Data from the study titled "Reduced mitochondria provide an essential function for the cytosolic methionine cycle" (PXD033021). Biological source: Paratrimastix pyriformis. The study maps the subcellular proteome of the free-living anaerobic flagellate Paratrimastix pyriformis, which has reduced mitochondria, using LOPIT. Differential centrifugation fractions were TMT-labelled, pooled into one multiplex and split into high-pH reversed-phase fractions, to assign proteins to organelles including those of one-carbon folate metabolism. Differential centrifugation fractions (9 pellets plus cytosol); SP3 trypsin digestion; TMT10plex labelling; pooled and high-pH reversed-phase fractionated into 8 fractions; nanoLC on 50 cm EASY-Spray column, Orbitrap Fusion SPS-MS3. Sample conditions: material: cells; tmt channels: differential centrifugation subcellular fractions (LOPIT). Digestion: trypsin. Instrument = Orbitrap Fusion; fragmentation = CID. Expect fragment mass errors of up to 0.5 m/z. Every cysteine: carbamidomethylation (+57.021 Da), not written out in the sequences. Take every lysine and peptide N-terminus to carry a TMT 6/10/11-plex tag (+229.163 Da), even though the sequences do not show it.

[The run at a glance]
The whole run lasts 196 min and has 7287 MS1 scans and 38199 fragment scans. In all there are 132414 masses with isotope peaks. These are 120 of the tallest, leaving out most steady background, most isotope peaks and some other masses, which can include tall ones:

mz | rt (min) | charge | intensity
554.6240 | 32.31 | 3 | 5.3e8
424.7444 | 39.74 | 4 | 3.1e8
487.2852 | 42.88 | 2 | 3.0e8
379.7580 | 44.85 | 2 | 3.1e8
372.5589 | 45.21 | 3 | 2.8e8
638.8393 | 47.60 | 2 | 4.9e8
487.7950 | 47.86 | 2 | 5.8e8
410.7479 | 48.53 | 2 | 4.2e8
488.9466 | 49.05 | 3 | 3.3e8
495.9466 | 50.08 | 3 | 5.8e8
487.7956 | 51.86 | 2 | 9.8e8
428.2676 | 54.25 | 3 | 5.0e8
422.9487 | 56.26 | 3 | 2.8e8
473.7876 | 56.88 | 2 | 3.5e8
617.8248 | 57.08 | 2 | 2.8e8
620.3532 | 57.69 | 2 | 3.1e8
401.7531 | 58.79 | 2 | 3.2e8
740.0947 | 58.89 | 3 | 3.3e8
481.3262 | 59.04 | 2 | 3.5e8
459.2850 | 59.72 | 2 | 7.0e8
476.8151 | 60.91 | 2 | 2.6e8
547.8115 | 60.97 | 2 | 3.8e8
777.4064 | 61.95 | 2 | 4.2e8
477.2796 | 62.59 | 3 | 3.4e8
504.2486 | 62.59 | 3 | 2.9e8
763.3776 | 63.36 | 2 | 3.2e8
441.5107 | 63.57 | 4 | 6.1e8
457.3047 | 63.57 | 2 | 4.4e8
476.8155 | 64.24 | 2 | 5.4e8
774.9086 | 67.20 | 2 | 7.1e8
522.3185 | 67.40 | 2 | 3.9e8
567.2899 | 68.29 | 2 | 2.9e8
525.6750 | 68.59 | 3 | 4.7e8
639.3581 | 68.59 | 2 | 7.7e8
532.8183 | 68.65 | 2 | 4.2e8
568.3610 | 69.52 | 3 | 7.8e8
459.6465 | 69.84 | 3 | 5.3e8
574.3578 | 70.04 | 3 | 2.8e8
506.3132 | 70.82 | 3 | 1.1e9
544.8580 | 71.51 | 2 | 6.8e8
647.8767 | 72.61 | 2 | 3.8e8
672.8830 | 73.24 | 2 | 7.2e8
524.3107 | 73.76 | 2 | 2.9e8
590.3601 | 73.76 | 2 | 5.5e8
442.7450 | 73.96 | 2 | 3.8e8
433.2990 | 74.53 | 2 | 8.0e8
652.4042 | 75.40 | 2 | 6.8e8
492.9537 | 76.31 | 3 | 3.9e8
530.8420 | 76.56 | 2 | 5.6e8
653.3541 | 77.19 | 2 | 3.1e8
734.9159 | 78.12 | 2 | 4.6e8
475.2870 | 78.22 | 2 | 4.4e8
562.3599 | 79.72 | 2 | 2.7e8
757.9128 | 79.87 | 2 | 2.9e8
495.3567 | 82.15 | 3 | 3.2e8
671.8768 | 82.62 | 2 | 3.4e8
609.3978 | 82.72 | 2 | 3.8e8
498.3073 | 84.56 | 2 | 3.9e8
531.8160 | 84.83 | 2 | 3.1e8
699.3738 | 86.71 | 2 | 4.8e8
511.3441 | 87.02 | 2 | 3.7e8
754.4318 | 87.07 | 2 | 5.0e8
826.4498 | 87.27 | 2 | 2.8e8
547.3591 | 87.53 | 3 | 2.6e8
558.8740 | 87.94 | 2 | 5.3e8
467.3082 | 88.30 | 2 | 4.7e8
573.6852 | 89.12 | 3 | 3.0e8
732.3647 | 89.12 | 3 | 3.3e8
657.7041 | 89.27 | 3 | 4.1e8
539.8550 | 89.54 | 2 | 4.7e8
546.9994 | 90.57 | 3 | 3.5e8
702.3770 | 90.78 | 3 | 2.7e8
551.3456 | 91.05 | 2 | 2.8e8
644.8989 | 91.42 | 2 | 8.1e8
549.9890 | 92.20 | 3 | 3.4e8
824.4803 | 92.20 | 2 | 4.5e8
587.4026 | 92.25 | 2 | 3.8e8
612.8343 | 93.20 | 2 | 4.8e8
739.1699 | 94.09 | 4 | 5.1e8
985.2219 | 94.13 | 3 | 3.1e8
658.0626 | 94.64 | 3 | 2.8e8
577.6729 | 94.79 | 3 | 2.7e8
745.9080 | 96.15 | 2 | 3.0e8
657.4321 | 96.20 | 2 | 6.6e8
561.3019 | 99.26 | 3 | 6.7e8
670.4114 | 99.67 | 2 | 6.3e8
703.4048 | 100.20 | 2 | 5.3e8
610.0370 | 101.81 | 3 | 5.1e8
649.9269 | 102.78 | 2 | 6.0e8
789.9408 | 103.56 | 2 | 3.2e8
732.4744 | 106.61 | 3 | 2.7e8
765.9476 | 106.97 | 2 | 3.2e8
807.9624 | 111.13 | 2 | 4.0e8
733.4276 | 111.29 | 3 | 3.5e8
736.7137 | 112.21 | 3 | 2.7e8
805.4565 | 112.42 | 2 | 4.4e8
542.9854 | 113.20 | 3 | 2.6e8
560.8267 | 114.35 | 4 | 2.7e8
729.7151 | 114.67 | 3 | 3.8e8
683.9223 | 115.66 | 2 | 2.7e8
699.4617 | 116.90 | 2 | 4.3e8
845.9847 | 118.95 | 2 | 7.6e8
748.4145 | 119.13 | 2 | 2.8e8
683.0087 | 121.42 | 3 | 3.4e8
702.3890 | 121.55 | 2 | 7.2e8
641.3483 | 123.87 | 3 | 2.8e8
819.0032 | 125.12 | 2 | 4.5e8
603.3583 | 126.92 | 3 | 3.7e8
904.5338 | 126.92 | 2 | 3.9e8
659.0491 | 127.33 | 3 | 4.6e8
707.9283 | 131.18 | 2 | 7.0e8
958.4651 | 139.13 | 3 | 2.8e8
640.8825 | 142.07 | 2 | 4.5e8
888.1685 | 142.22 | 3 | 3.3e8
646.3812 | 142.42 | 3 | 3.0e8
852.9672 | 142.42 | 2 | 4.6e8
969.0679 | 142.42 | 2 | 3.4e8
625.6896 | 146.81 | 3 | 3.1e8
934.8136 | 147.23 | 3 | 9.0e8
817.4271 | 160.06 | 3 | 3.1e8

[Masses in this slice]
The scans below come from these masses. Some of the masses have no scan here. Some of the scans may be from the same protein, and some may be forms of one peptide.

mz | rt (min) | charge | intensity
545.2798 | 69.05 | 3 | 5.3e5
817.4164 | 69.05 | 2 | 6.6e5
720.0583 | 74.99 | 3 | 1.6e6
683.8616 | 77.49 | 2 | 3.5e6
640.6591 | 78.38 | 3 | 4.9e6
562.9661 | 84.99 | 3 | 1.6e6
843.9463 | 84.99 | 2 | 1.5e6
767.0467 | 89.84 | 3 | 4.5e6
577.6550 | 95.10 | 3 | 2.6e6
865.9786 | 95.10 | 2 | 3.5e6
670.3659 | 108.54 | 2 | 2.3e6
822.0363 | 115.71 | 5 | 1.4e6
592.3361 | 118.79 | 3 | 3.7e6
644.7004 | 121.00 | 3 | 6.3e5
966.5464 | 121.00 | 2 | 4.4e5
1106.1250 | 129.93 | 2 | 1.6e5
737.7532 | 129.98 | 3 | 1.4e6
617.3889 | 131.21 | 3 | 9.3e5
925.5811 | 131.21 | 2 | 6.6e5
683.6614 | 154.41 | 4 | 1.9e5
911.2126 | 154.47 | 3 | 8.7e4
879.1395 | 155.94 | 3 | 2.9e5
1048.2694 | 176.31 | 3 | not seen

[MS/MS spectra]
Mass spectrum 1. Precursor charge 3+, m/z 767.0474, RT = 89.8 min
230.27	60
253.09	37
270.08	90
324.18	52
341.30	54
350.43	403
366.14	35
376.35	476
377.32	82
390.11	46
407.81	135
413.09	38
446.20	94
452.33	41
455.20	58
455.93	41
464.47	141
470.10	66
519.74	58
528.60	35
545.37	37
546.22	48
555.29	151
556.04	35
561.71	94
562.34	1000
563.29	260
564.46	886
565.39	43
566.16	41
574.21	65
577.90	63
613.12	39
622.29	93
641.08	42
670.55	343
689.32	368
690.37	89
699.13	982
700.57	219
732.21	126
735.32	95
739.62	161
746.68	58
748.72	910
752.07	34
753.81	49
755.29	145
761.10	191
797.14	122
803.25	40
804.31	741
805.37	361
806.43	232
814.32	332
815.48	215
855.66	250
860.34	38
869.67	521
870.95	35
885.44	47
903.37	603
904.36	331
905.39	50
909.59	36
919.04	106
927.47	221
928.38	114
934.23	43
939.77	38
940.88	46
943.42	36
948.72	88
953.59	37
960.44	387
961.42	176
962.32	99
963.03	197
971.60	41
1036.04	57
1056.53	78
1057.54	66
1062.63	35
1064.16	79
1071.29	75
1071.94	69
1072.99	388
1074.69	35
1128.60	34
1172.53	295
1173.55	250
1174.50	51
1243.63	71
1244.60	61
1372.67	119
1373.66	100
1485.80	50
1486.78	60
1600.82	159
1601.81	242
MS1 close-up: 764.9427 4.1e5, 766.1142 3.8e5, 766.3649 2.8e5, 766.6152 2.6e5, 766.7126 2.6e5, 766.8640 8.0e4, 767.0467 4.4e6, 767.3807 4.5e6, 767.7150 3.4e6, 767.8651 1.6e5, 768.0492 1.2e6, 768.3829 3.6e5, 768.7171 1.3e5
Top candidate: SEQDDVGPDAELDHWK - confident, 99%
Peak assignments:
350.43  y3^2
376.35  y1
377.32  y1 M+1
407.81  y4^2
446.20  b2
464.47  y5^2
545.37  y2-17
546.22  a3
562.34  y2
563.29  y2 M+1
564.46  y7^2
574.21  b3
622.29  b10^2 or y8^2
670.55  y9^2
689.32  b4
690.37  b4 M+1
699.13  y10^2
748.72  y11^2
761.10  p-18^3
804.31  b5
805.37  b5 M+1
814.32  y4
815.48  y4 M+1
860.34  b14-18^2
869.67  b14^2
885.44  b6-18
903.37  b6
904.36  b6 M+1
927.47  y5
928.38  y5 M+1
943.42  b7-17
960.44  b7
961.42  b7 M+1
1056.53  y6
1172.53  b9
1173.55  b9 M+1
1243.63  b10
1244.60  b10 M+1
1372.67  b11
1373.66  b11 M+1
1485.80  b12
1600.82  b13

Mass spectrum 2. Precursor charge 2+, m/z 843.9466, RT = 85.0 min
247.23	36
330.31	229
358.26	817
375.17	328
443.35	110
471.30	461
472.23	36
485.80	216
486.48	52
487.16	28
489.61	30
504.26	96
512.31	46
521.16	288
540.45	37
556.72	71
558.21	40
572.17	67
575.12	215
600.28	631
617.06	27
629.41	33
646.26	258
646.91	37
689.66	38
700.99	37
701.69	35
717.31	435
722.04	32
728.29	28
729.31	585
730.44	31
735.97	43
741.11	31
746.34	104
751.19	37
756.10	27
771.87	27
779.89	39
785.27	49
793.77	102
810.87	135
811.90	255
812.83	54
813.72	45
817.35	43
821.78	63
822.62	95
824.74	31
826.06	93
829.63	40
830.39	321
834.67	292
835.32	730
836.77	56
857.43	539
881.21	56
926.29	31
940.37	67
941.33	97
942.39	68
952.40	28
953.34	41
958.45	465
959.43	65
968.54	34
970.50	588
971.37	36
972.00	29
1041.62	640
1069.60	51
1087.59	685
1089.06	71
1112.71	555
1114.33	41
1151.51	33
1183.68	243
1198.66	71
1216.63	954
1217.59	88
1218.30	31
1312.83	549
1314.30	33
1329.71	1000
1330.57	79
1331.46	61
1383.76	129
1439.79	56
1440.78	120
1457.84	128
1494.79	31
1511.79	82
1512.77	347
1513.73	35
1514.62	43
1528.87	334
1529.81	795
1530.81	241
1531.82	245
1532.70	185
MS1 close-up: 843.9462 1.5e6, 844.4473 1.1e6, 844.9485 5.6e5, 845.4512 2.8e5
Top candidate: QIEEQLAAAEAER - confident, 99%
Peak assignments:
330.31  a1
358.26  b1
375.17  y3
443.35  a2
471.30  b2
472.23  b2 M+1
487.16  y4-17
504.26  y4
558.21  y5-17
575.12  y5
600.28  b3
646.26  y6
717.31  y7
729.31  b4
730.44  b4 M+1
830.39  y8
835.32  p-18^2
857.43  b5
940.37  y9-18
958.45  y9
959.43  y9 M+1
970.50  b6
971.37  b6 M+1
1041.62  b7
1069.60  y10-18
1087.59  y10
1112.71  b8
1183.68  b9
1216.63  y11
1217.59  y11 M+1
1329.71  y12
1330.57  y12 M+1
1383.76  b11
1494.79  b12-18
1512.77  b12
1513.73  b12 M+1

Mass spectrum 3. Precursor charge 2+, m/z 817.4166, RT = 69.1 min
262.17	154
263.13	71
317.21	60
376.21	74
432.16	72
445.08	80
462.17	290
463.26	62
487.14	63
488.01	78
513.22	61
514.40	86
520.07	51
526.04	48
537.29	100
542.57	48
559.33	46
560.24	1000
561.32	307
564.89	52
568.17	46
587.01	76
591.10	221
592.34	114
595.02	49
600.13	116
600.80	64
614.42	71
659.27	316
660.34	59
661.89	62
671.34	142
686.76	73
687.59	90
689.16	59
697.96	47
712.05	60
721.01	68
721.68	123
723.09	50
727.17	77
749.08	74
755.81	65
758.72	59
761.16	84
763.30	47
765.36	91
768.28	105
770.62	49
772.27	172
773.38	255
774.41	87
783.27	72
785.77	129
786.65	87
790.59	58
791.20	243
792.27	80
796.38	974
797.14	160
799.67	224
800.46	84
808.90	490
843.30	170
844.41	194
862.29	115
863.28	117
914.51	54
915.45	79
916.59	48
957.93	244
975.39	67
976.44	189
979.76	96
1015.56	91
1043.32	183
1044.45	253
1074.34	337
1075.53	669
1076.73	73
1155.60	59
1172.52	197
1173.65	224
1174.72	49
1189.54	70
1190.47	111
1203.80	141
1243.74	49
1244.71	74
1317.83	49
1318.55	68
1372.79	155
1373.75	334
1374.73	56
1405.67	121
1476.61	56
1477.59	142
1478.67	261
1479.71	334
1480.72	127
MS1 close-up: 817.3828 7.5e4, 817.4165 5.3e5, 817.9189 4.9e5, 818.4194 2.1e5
Top candidate: SQDVLAAEEAESR - confident, 99%
Peak assignments:
262.17  y2
317.21  b1
462.17  y4
463.26  y4 M+1
560.24  b3
561.32  b3 M+1
591.10  y5
659.27  b4
660.34  b4 M+1
772.27  b5
791.20  y7
792.27  y7 M+1
843.30  b6
862.29  y8
914.51  b7
975.39  y9
1043.32  b8
1074.34  y10
1172.52  b9
1189.54  y11

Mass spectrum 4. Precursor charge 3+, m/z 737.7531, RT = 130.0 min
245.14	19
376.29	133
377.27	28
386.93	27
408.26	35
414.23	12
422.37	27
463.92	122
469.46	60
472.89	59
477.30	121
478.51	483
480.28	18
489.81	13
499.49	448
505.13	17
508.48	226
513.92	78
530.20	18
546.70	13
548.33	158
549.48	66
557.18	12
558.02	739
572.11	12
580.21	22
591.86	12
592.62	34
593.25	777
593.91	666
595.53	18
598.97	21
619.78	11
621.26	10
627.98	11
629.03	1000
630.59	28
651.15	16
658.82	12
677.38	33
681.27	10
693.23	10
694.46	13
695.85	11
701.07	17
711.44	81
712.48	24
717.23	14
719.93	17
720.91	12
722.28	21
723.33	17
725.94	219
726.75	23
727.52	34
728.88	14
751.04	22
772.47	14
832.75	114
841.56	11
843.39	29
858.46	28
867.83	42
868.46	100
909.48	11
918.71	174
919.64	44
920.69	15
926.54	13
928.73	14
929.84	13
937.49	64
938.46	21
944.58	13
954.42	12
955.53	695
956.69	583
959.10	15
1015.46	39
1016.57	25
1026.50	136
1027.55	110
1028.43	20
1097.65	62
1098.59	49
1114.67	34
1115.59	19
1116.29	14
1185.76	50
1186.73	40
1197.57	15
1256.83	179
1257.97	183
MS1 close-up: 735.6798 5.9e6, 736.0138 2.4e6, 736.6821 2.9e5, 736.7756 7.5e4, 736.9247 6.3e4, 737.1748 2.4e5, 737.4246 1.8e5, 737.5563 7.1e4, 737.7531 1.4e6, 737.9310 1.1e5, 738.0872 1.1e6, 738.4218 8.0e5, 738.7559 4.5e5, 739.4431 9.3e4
Top candidate: TLQEAATAVAAPFYATK - confident, 99%
Peak assignments:
376.29  y1
377.27  y1 M+1
477.30  y2
478.51  y6^2
499.49  b8-18^2
508.48  b8^2
513.92  y7^2
548.33  y3
558.02  b9^2
593.25  b10^2
598.97  y9^2
629.03  b11^2
677.38  b12^2
711.44  y4
712.48  y4 M+1
751.04  b13^2
832.75  b14^2
843.39  b6
858.46  y5
868.46  b15^2
918.71  b16^2
937.49  y6-18
955.53  y6
1015.46  b8
1016.57  b8 M+1
1026.50  y7
1027.55  y7 M+1
1097.65  y8
1098.59  y8 M+1
1114.67  b9
1115.59  b9 M+1
1185.76  b10
1186.73  b10 M+1
1256.83  b11

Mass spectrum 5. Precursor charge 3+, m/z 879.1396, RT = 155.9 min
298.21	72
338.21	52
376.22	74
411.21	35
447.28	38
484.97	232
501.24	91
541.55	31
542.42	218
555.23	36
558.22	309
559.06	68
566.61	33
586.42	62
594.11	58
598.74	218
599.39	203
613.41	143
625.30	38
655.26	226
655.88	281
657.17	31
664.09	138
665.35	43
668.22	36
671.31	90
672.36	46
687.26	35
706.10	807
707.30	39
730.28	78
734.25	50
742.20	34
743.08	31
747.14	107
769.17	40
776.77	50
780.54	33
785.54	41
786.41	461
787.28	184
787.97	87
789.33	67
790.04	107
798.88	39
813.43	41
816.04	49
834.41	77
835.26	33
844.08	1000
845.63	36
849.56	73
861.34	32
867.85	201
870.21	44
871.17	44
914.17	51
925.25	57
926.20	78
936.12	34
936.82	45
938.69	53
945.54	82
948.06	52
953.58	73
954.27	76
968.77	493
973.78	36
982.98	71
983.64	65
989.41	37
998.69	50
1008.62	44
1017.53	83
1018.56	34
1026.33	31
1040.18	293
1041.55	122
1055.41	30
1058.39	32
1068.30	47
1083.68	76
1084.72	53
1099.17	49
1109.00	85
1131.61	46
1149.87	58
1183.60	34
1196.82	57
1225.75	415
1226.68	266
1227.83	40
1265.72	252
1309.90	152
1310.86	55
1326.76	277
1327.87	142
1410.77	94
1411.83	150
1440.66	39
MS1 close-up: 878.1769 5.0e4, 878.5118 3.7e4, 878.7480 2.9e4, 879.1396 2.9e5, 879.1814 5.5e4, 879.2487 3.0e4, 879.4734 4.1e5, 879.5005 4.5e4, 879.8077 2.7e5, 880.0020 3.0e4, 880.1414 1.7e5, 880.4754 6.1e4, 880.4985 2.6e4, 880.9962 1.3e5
Top candidate: AICLVPEALITPADEAAIGYYR - confident, 99%
Peak assignments:
338.21  y2
501.24  y3
542.42  b8^2
558.22  y4
559.06  y4 M+1
613.41  y11^2
664.09  y12^2
671.31  y5
672.36  y5 M+1
706.10  b11^2
786.41  b5
787.28  b5 M+1
790.04  b13^2
813.43  y7
1083.68  b8
1084.72  b8 M+1
1196.82  b9
1225.75  y11
1226.68  y11 M+1
1309.90  b10
1310.86  b10 M+1
1326.76  y12
1327.87  y12 M+1
1410.77  b11

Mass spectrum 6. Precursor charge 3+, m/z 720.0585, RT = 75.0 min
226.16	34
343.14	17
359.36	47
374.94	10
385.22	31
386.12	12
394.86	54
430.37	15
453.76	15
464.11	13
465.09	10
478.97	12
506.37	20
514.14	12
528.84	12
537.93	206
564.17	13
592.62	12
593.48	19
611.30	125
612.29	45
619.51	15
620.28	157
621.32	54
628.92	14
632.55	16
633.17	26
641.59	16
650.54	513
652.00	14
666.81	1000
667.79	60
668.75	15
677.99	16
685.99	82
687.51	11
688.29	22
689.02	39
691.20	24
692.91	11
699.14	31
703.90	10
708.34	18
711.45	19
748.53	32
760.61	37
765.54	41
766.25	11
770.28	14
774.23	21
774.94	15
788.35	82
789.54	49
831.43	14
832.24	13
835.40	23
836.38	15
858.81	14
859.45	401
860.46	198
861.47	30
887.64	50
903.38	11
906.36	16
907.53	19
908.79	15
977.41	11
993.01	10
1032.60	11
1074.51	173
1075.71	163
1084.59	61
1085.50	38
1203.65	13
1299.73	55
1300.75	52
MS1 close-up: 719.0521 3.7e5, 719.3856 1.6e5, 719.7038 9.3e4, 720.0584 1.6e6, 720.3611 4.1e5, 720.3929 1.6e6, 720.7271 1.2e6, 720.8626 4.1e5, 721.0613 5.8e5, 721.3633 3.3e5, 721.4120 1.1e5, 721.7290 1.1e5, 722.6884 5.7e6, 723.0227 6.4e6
Top candidate: LYNPAAPQPAASHPEPLR - confident, 99%
Peak assignments:
385.22  y3
386.12  y3 M+1
506.37  b2
537.93  y10^2
611.30  y5
612.29  y5 M+1
620.28  b3
621.32  b3 M+1
650.54  y12^2
685.99  y13^2
765.54  b13-18^2
774.23  b13^2
788.35  b5
789.54  b5 M+1
835.40  y7
836.38  y7 M+1
859.45  b6
860.46  b6 M+1
887.64  b15^2
1074.51  y10
1084.59  b8
1085.50  b8 M+1
1299.73  y12
1300.75  y12 M+1

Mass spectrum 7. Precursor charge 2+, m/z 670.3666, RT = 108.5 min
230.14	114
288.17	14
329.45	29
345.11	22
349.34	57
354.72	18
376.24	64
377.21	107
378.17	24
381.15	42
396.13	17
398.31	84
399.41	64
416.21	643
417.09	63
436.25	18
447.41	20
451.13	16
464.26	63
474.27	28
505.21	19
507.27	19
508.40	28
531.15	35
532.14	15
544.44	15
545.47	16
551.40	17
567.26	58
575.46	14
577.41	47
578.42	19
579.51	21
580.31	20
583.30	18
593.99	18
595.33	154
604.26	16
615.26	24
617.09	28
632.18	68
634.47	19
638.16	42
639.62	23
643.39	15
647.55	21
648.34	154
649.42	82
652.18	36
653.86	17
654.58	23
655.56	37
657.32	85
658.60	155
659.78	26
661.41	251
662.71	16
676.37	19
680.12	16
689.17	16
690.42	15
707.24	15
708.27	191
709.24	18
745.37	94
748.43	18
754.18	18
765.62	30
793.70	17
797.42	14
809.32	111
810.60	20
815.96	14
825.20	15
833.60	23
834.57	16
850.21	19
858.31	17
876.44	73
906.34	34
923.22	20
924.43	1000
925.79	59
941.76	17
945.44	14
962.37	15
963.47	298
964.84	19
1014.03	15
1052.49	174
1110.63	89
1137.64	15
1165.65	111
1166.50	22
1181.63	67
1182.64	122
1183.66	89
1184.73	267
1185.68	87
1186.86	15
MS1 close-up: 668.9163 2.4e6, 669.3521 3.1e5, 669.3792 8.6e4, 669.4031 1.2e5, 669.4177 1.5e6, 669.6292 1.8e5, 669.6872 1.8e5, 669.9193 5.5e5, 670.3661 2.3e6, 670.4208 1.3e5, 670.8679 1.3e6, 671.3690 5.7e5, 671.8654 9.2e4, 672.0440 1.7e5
Top candidate: FSMITDQLR - confident, 99%
Peak assignments:
349.34  a1
377.21  b1
378.17  b1 M+1
398.31  y3-18
416.21  y3
417.09  y3 M+1
464.26  b2
531.15  y4
532.14  y4 M+1
567.26  a3
577.41  b3-18
578.42  b3-18 M+1
595.33  b3
615.26  y5-17
661.41  p-18^2
708.27  b4
709.24  b4 M+1
745.37  y6
809.32  b5
876.44  y7
906.34  b6-18
924.43  b6
963.47  y8
1052.49  b7
1165.65  b8
1166.50  b8 M+1

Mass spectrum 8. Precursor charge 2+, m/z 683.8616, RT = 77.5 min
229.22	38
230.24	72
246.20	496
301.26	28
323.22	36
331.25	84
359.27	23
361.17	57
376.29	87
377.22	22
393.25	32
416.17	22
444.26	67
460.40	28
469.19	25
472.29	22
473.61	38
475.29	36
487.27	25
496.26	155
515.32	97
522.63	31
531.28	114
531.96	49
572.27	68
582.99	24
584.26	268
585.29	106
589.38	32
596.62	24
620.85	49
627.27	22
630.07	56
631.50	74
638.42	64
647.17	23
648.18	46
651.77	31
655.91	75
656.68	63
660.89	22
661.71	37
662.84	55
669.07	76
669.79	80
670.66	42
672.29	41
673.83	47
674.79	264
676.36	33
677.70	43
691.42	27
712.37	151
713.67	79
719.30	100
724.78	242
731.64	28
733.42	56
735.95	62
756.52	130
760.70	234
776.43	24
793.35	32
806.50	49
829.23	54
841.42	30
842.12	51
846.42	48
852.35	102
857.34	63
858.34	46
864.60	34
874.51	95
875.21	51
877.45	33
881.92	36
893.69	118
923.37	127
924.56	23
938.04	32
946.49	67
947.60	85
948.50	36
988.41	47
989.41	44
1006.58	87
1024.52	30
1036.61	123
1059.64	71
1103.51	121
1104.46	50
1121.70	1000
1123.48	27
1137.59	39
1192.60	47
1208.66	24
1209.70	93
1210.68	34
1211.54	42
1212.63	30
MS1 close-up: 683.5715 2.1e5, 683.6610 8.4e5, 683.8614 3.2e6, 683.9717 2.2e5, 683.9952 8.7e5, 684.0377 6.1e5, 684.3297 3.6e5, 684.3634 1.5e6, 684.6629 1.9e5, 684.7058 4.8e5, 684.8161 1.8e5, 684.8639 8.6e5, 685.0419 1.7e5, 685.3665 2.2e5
Top candidate: TLAGFSAEDAR - confident, 99%
Peak assignments:
246.20  y2
331.25  b1
361.17  y3
444.26  b2
472.29  y4-18
515.32  b3
572.27  b4
674.79  p-18^2
719.30  b5
806.50  b6
852.35  y8
877.45  b7
923.37  y9
924.56  y9 M+1
1006.58  b8
1036.61  y10
1103.51  b9-18
1104.46  b9-18 M+1
1121.70  b9
1192.60  b10

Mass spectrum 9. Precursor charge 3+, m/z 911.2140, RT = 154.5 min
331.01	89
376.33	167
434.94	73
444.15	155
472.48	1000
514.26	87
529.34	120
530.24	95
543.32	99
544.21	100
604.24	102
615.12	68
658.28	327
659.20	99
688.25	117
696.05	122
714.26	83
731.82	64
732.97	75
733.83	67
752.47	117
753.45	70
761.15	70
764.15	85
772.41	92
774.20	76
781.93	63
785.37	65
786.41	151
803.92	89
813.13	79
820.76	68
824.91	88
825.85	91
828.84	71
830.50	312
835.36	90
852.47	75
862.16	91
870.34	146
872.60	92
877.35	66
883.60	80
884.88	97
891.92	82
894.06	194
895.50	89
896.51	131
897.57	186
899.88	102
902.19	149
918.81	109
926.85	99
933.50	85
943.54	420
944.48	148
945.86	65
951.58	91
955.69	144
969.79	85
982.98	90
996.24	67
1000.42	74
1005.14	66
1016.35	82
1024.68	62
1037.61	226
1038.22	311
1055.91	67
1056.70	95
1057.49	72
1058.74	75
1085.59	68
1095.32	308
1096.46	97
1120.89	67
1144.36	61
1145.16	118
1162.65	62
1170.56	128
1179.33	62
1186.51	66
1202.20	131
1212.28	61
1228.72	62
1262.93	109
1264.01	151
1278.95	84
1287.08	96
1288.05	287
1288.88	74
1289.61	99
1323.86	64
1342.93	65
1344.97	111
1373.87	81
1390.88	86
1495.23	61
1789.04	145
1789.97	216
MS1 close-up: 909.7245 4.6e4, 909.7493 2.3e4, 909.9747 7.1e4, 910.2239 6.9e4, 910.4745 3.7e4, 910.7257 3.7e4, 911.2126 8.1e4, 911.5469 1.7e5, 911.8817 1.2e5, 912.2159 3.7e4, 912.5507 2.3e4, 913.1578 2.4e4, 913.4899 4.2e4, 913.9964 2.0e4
Top candidate: TLVN[Deamidated]GDLLATIQGFDPIKK - confident, 98%
Peak assignments:
331.01  b1
376.33  y1
444.15  b2
472.48  y4^2 or b7^2
543.32  b3
615.12  b10^2
658.28  b4
659.20  b4 M+1
696.05  y8^2
752.47  y9^2
764.15  b13^2
830.50  b6
951.58  y13^2
1037.61  y15^2
1056.70  b8
1058.74  y5
1095.32  y16^2
1145.16  y17^2
1228.72  b10
1262.93  y7
1323.86  b11-18
1373.87  y8-17
1390.88  y8
1789.04  y12 or b15

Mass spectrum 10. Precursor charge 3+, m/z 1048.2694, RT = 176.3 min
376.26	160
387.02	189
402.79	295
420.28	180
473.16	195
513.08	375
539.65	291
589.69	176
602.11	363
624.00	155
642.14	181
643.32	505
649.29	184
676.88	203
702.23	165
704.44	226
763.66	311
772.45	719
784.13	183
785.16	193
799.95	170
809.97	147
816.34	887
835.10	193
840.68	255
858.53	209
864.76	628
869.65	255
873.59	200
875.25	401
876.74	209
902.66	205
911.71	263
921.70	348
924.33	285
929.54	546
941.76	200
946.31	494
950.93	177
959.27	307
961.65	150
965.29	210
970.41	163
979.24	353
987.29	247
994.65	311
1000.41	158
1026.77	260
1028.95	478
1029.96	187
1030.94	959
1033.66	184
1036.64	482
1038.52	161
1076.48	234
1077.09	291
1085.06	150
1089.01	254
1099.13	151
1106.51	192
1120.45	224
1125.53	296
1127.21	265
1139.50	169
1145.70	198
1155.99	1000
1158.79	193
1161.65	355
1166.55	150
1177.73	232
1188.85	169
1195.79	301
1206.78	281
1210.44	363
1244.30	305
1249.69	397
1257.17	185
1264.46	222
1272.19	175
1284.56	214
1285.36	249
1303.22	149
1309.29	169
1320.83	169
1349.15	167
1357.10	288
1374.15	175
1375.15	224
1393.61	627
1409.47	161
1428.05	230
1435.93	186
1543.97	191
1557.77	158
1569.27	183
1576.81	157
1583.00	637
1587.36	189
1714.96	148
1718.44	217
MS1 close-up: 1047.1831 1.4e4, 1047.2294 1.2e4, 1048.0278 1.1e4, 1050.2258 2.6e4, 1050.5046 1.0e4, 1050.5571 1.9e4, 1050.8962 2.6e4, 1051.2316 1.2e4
Top candidate: unassigned

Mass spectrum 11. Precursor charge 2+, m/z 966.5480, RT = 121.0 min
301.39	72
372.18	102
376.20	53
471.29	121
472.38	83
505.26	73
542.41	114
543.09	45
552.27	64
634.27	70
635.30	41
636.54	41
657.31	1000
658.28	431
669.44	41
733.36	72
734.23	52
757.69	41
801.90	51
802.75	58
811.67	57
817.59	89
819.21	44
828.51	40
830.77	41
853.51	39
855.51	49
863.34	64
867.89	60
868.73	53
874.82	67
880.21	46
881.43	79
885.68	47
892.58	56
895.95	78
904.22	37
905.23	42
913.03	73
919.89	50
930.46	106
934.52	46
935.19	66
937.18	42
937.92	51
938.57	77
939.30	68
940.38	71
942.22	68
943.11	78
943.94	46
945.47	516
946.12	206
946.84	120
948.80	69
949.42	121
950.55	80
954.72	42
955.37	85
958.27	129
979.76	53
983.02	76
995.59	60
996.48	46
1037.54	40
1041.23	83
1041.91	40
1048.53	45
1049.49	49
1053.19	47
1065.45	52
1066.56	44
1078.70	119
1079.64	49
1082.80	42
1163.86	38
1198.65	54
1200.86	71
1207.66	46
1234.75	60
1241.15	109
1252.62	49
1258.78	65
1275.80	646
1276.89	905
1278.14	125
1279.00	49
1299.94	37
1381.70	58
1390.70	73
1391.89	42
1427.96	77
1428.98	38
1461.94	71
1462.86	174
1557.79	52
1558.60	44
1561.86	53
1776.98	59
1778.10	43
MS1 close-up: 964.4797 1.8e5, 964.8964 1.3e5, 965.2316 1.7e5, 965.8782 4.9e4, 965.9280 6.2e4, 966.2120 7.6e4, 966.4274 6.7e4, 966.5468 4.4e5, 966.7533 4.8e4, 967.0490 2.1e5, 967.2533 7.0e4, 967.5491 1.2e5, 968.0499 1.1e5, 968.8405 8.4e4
Top candidate: AAVADPLQGFVEEK - confident, 99%
Peak assignments:
372.18  b2
376.20  y1
471.29  b3
505.26  y2
542.41  b4
634.27  y3
657.31  b5
658.28  b5 M+1
733.36  y4
958.27  p-17^2
995.59  b8
996.48  b8 M+1
1048.53  y7-17
1275.80  y9
1390.70  y10
1391.89  y10 M+1

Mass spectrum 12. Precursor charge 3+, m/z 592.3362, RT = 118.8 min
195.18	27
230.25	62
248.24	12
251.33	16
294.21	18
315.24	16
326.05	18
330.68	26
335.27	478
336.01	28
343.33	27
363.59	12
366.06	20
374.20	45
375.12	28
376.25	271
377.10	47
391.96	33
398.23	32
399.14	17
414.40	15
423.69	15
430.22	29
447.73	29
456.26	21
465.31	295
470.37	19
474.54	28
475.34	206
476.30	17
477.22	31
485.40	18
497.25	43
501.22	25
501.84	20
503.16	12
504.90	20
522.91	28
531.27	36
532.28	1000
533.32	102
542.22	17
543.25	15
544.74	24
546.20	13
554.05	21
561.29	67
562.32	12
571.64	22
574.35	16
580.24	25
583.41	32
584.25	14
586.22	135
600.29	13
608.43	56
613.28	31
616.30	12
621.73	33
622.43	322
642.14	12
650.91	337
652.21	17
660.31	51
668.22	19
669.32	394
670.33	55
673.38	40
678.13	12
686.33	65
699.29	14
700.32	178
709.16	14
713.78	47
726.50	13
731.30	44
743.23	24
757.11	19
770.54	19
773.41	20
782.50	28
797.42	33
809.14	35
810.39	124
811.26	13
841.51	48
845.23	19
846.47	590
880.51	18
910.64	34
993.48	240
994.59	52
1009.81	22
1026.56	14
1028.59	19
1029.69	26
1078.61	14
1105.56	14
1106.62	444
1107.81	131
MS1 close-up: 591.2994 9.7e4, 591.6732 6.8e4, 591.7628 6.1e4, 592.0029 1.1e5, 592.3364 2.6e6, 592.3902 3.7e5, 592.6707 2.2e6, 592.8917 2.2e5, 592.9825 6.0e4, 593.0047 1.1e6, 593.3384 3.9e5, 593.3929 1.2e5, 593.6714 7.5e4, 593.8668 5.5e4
Top candidate: AEMVADFLHGVK - confident, 99%
Peak assignments:
335.27  y4^2
376.25  y1
377.10  y1 M+1
430.22  b2
465.31  y6^2
475.34  y2
476.30  y2 M+1
497.25  b7^2
522.91  y7^2
532.28  y3
561.29  b3
562.32  b3 M+1
586.22  p-18^3
622.43  b9^2
650.91  b10^2
660.31  b4
669.32  y4
670.33  y4 M+1
673.38  y10^2
700.32  b11^2
731.30  b5
782.50  y5
846.47  b6
993.48  b7
994.59  b7 M+1
1106.62  b8
1107.81  b8 M+1

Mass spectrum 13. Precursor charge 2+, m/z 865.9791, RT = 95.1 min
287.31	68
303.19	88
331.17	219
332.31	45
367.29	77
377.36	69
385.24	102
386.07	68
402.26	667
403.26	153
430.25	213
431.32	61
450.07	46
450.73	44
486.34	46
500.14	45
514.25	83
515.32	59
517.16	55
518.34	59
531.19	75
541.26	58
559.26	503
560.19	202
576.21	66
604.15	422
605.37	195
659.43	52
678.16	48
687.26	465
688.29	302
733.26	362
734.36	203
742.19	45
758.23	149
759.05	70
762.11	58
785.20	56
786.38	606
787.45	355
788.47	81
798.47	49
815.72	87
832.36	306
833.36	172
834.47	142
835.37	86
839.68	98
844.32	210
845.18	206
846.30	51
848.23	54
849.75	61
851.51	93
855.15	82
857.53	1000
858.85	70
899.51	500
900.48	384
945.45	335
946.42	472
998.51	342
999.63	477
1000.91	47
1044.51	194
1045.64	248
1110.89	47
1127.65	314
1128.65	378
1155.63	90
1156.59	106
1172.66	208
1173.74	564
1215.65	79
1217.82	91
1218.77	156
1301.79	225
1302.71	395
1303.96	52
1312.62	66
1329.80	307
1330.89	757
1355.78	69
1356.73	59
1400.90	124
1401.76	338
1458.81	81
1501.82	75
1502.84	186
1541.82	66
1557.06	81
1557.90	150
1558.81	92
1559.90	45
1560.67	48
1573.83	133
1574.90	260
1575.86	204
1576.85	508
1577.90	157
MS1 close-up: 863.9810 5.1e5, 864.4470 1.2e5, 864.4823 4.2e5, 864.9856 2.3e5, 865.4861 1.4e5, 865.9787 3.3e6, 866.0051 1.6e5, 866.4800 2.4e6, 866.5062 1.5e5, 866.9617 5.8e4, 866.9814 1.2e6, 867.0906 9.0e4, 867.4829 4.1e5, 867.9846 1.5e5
Top candidate: TVEQVLVESDQVR - confident, 99%
Peak assignments:
303.19  a1
331.17  b1
367.29  y6^2
385.24  y3-17
402.26  a2 or y3
430.25  b2
431.32  b2 M+1
500.14  y4-17
517.16  y4
531.19  a3
541.26  b3-18
559.26  b3
560.19  b3 M+1
604.15  y5
659.43  a4
687.26  b4
733.26  y6
734.36  y6 M+1
786.38  b5
787.45  b5 M+1
832.36  y7
833.36  y7 M+1
899.51  b6
945.45  y8
998.51  b7
1044.51  y9
1127.65  b8
1155.63  y10-17
1172.66  y10
1312.62  b10-17
1329.80  b10

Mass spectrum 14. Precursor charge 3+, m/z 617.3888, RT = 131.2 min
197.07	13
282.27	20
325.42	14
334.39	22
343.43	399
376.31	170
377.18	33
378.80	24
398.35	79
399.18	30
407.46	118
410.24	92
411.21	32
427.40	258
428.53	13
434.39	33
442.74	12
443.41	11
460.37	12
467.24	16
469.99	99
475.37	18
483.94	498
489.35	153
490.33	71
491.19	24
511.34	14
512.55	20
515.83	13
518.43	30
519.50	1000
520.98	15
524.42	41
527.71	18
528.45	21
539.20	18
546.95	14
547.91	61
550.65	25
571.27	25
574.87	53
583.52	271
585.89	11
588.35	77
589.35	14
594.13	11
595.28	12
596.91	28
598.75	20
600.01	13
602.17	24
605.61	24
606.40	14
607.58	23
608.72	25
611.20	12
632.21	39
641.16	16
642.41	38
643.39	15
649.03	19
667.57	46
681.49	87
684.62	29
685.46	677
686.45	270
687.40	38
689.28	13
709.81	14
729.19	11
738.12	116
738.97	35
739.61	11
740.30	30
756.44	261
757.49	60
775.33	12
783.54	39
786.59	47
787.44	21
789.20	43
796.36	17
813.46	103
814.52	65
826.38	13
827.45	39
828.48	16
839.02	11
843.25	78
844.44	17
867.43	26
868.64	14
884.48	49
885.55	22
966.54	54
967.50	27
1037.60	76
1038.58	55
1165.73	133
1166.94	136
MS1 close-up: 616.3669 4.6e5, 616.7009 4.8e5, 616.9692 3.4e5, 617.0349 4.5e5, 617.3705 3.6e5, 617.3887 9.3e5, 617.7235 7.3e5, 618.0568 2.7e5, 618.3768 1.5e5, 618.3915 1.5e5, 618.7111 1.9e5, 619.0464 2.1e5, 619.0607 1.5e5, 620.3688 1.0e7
Top candidate: DLLANPLAQPVLK - confident, 99%
Peak assignments:
343.43  y4^2
376.31  y1
377.18  y1 M+1
407.46  y5^2
427.40  b6^2
483.94  b7^2
489.35  y2
519.50  b8^2
547.91  y8^2
571.27  b3
583.52  b9^2
588.35  y3
589.35  y3 M+1
642.41  b4
643.39  b4 M+1
681.49  b11^2
685.46  y4
686.45  y4 M+1
738.12  b12^2
756.44  b5
757.49  b5 M+1
813.46  y5
814.52  y5 M+1
884.48  y6
885.55  y6 M+1
966.54  b7
967.50  b7 M+1
1037.60  b8
1038.58  b8 M+1
1165.73  b9

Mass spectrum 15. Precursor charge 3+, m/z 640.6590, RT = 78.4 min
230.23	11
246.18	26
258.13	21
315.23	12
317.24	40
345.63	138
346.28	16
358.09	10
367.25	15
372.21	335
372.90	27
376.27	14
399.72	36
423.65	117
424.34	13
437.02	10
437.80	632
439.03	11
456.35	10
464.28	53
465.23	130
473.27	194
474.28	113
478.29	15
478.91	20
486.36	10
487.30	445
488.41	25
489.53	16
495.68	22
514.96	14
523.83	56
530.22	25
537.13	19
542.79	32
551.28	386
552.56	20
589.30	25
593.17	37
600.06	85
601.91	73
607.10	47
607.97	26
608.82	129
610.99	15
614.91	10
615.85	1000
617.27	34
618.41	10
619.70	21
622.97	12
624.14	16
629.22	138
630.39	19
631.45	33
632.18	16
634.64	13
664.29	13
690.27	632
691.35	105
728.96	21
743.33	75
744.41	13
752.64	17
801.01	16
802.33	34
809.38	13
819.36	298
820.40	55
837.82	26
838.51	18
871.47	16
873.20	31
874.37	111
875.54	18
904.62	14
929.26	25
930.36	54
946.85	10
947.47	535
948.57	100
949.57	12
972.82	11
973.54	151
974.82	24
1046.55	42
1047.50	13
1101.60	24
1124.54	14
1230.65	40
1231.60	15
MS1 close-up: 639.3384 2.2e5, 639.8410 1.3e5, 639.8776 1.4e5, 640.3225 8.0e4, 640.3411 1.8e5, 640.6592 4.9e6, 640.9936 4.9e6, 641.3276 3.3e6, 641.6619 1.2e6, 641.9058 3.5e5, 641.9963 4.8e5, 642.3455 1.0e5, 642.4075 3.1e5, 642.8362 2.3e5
Top candidate: not identified

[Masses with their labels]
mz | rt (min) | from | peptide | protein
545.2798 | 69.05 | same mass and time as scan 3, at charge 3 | SQDVLAAEEAESR | BRCT domain-containing protein (A0ABQ8UUB9)
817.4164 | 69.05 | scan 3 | SQDVLAAEEAESR | BRCT domain-containing protein (A0ABQ8UUB9)
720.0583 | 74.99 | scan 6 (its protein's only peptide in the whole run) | LYNPAAPQPAASHPEPLR | Uncharacterized protein (A0ABQ8UTS5) (rests on one peptide)
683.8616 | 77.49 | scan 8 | TLAGFSAEDAR | Uncharacterized protein (A0ABQ8UGD1)
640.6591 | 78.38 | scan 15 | no label | -
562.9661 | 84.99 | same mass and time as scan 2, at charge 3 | QIEEQLAAAEAER | Uncharacterized protein (A0ABQ8UGD1)
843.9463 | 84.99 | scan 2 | QIEEQLAAAEAER | Uncharacterized protein (A0ABQ8UGD1)
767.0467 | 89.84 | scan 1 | SEQDDVGPDAELDHWK | Dynein heavy chain 5 (A0ABQ8UM14)
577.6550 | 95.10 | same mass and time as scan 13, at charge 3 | TVEQVLVESDQVR | Dynein heavy chain 5 (A0ABQ8UM14)
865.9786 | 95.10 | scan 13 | TVEQVLVESDQVR | Dynein heavy chain 5 (A0ABQ8UM14)
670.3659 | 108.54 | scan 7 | FSMITDQLR | Dynein heavy chain 5 (A0ABQ8UM14)
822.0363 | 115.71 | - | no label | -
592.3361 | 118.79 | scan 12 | AEMVADFLHGVK | Dynein heavy chain 5 (A0ABQ8UM14)
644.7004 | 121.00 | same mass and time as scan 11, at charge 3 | AAVADPLQGFVEEK | BRCT domain-containing protein (A0ABQ8UUB9)
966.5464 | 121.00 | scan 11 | AAVADPLQGFVEEK | BRCT domain-containing protein (A0ABQ8UUB9)
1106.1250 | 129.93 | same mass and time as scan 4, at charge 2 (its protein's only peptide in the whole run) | TLQEAATAVAAPFYATK | Hydroxymethylglutaryl-CoA synthase (A0ABQ8UVY4) (rests on one peptide)
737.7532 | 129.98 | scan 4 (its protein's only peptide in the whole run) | TLQEAATAVAAPFYATK | Hydroxymethylglutaryl-CoA synthase (A0ABQ8UVY4) (rests on one peptide)
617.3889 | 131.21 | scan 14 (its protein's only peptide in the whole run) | DLLANPLAQPVLK | Condensin-2 complex subunit G2 (A0ABQ8UIQ1) (rests on one peptide)
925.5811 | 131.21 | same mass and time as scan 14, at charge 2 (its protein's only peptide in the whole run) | DLLANPLAQPVLK | Condensin-2 complex subunit G2 (A0ABQ8UIQ1) (rests on one peptide)
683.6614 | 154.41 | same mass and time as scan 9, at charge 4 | TLVN[Deamidated]GDLLATIQGFDPIKK | Uncharacterized protein (A0ABQ8UGD1)
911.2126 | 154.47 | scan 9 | TLVN[Deamidated]GDLLATIQGFDPIKK | Uncharacterized protein (A0ABQ8UGD1)
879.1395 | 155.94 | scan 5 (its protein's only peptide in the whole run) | AICLVPEALITPADEAAIGYYR | F-box domain-containing protein (A0ABQ8UIL6) (rests on one peptide)
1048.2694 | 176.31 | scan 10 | no label | -

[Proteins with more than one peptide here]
- Scans 1, 7, 12 and 13: 4 peptides of Dynein heavy chain 5 (PAPYR_5946, A0ABQ8UM14). These scans cover residues 174-185, 244-272 and 278-286 of its 512 residues.
- Scans 2, 8 and 9: 3 peptides of Uncharacterized protein (PAPYR_6005, A0ABQ8UGD1). These scans cover residues 114-126, 210-228 and 240-250 of its 327 residues.
- Scans 3 and 11: 2 peptides of BRCT domain-containing protein (PAPYR_730, A0ABQ8UUB9). These scans cover residues 816-828 and 945-958 of its 1895 residues.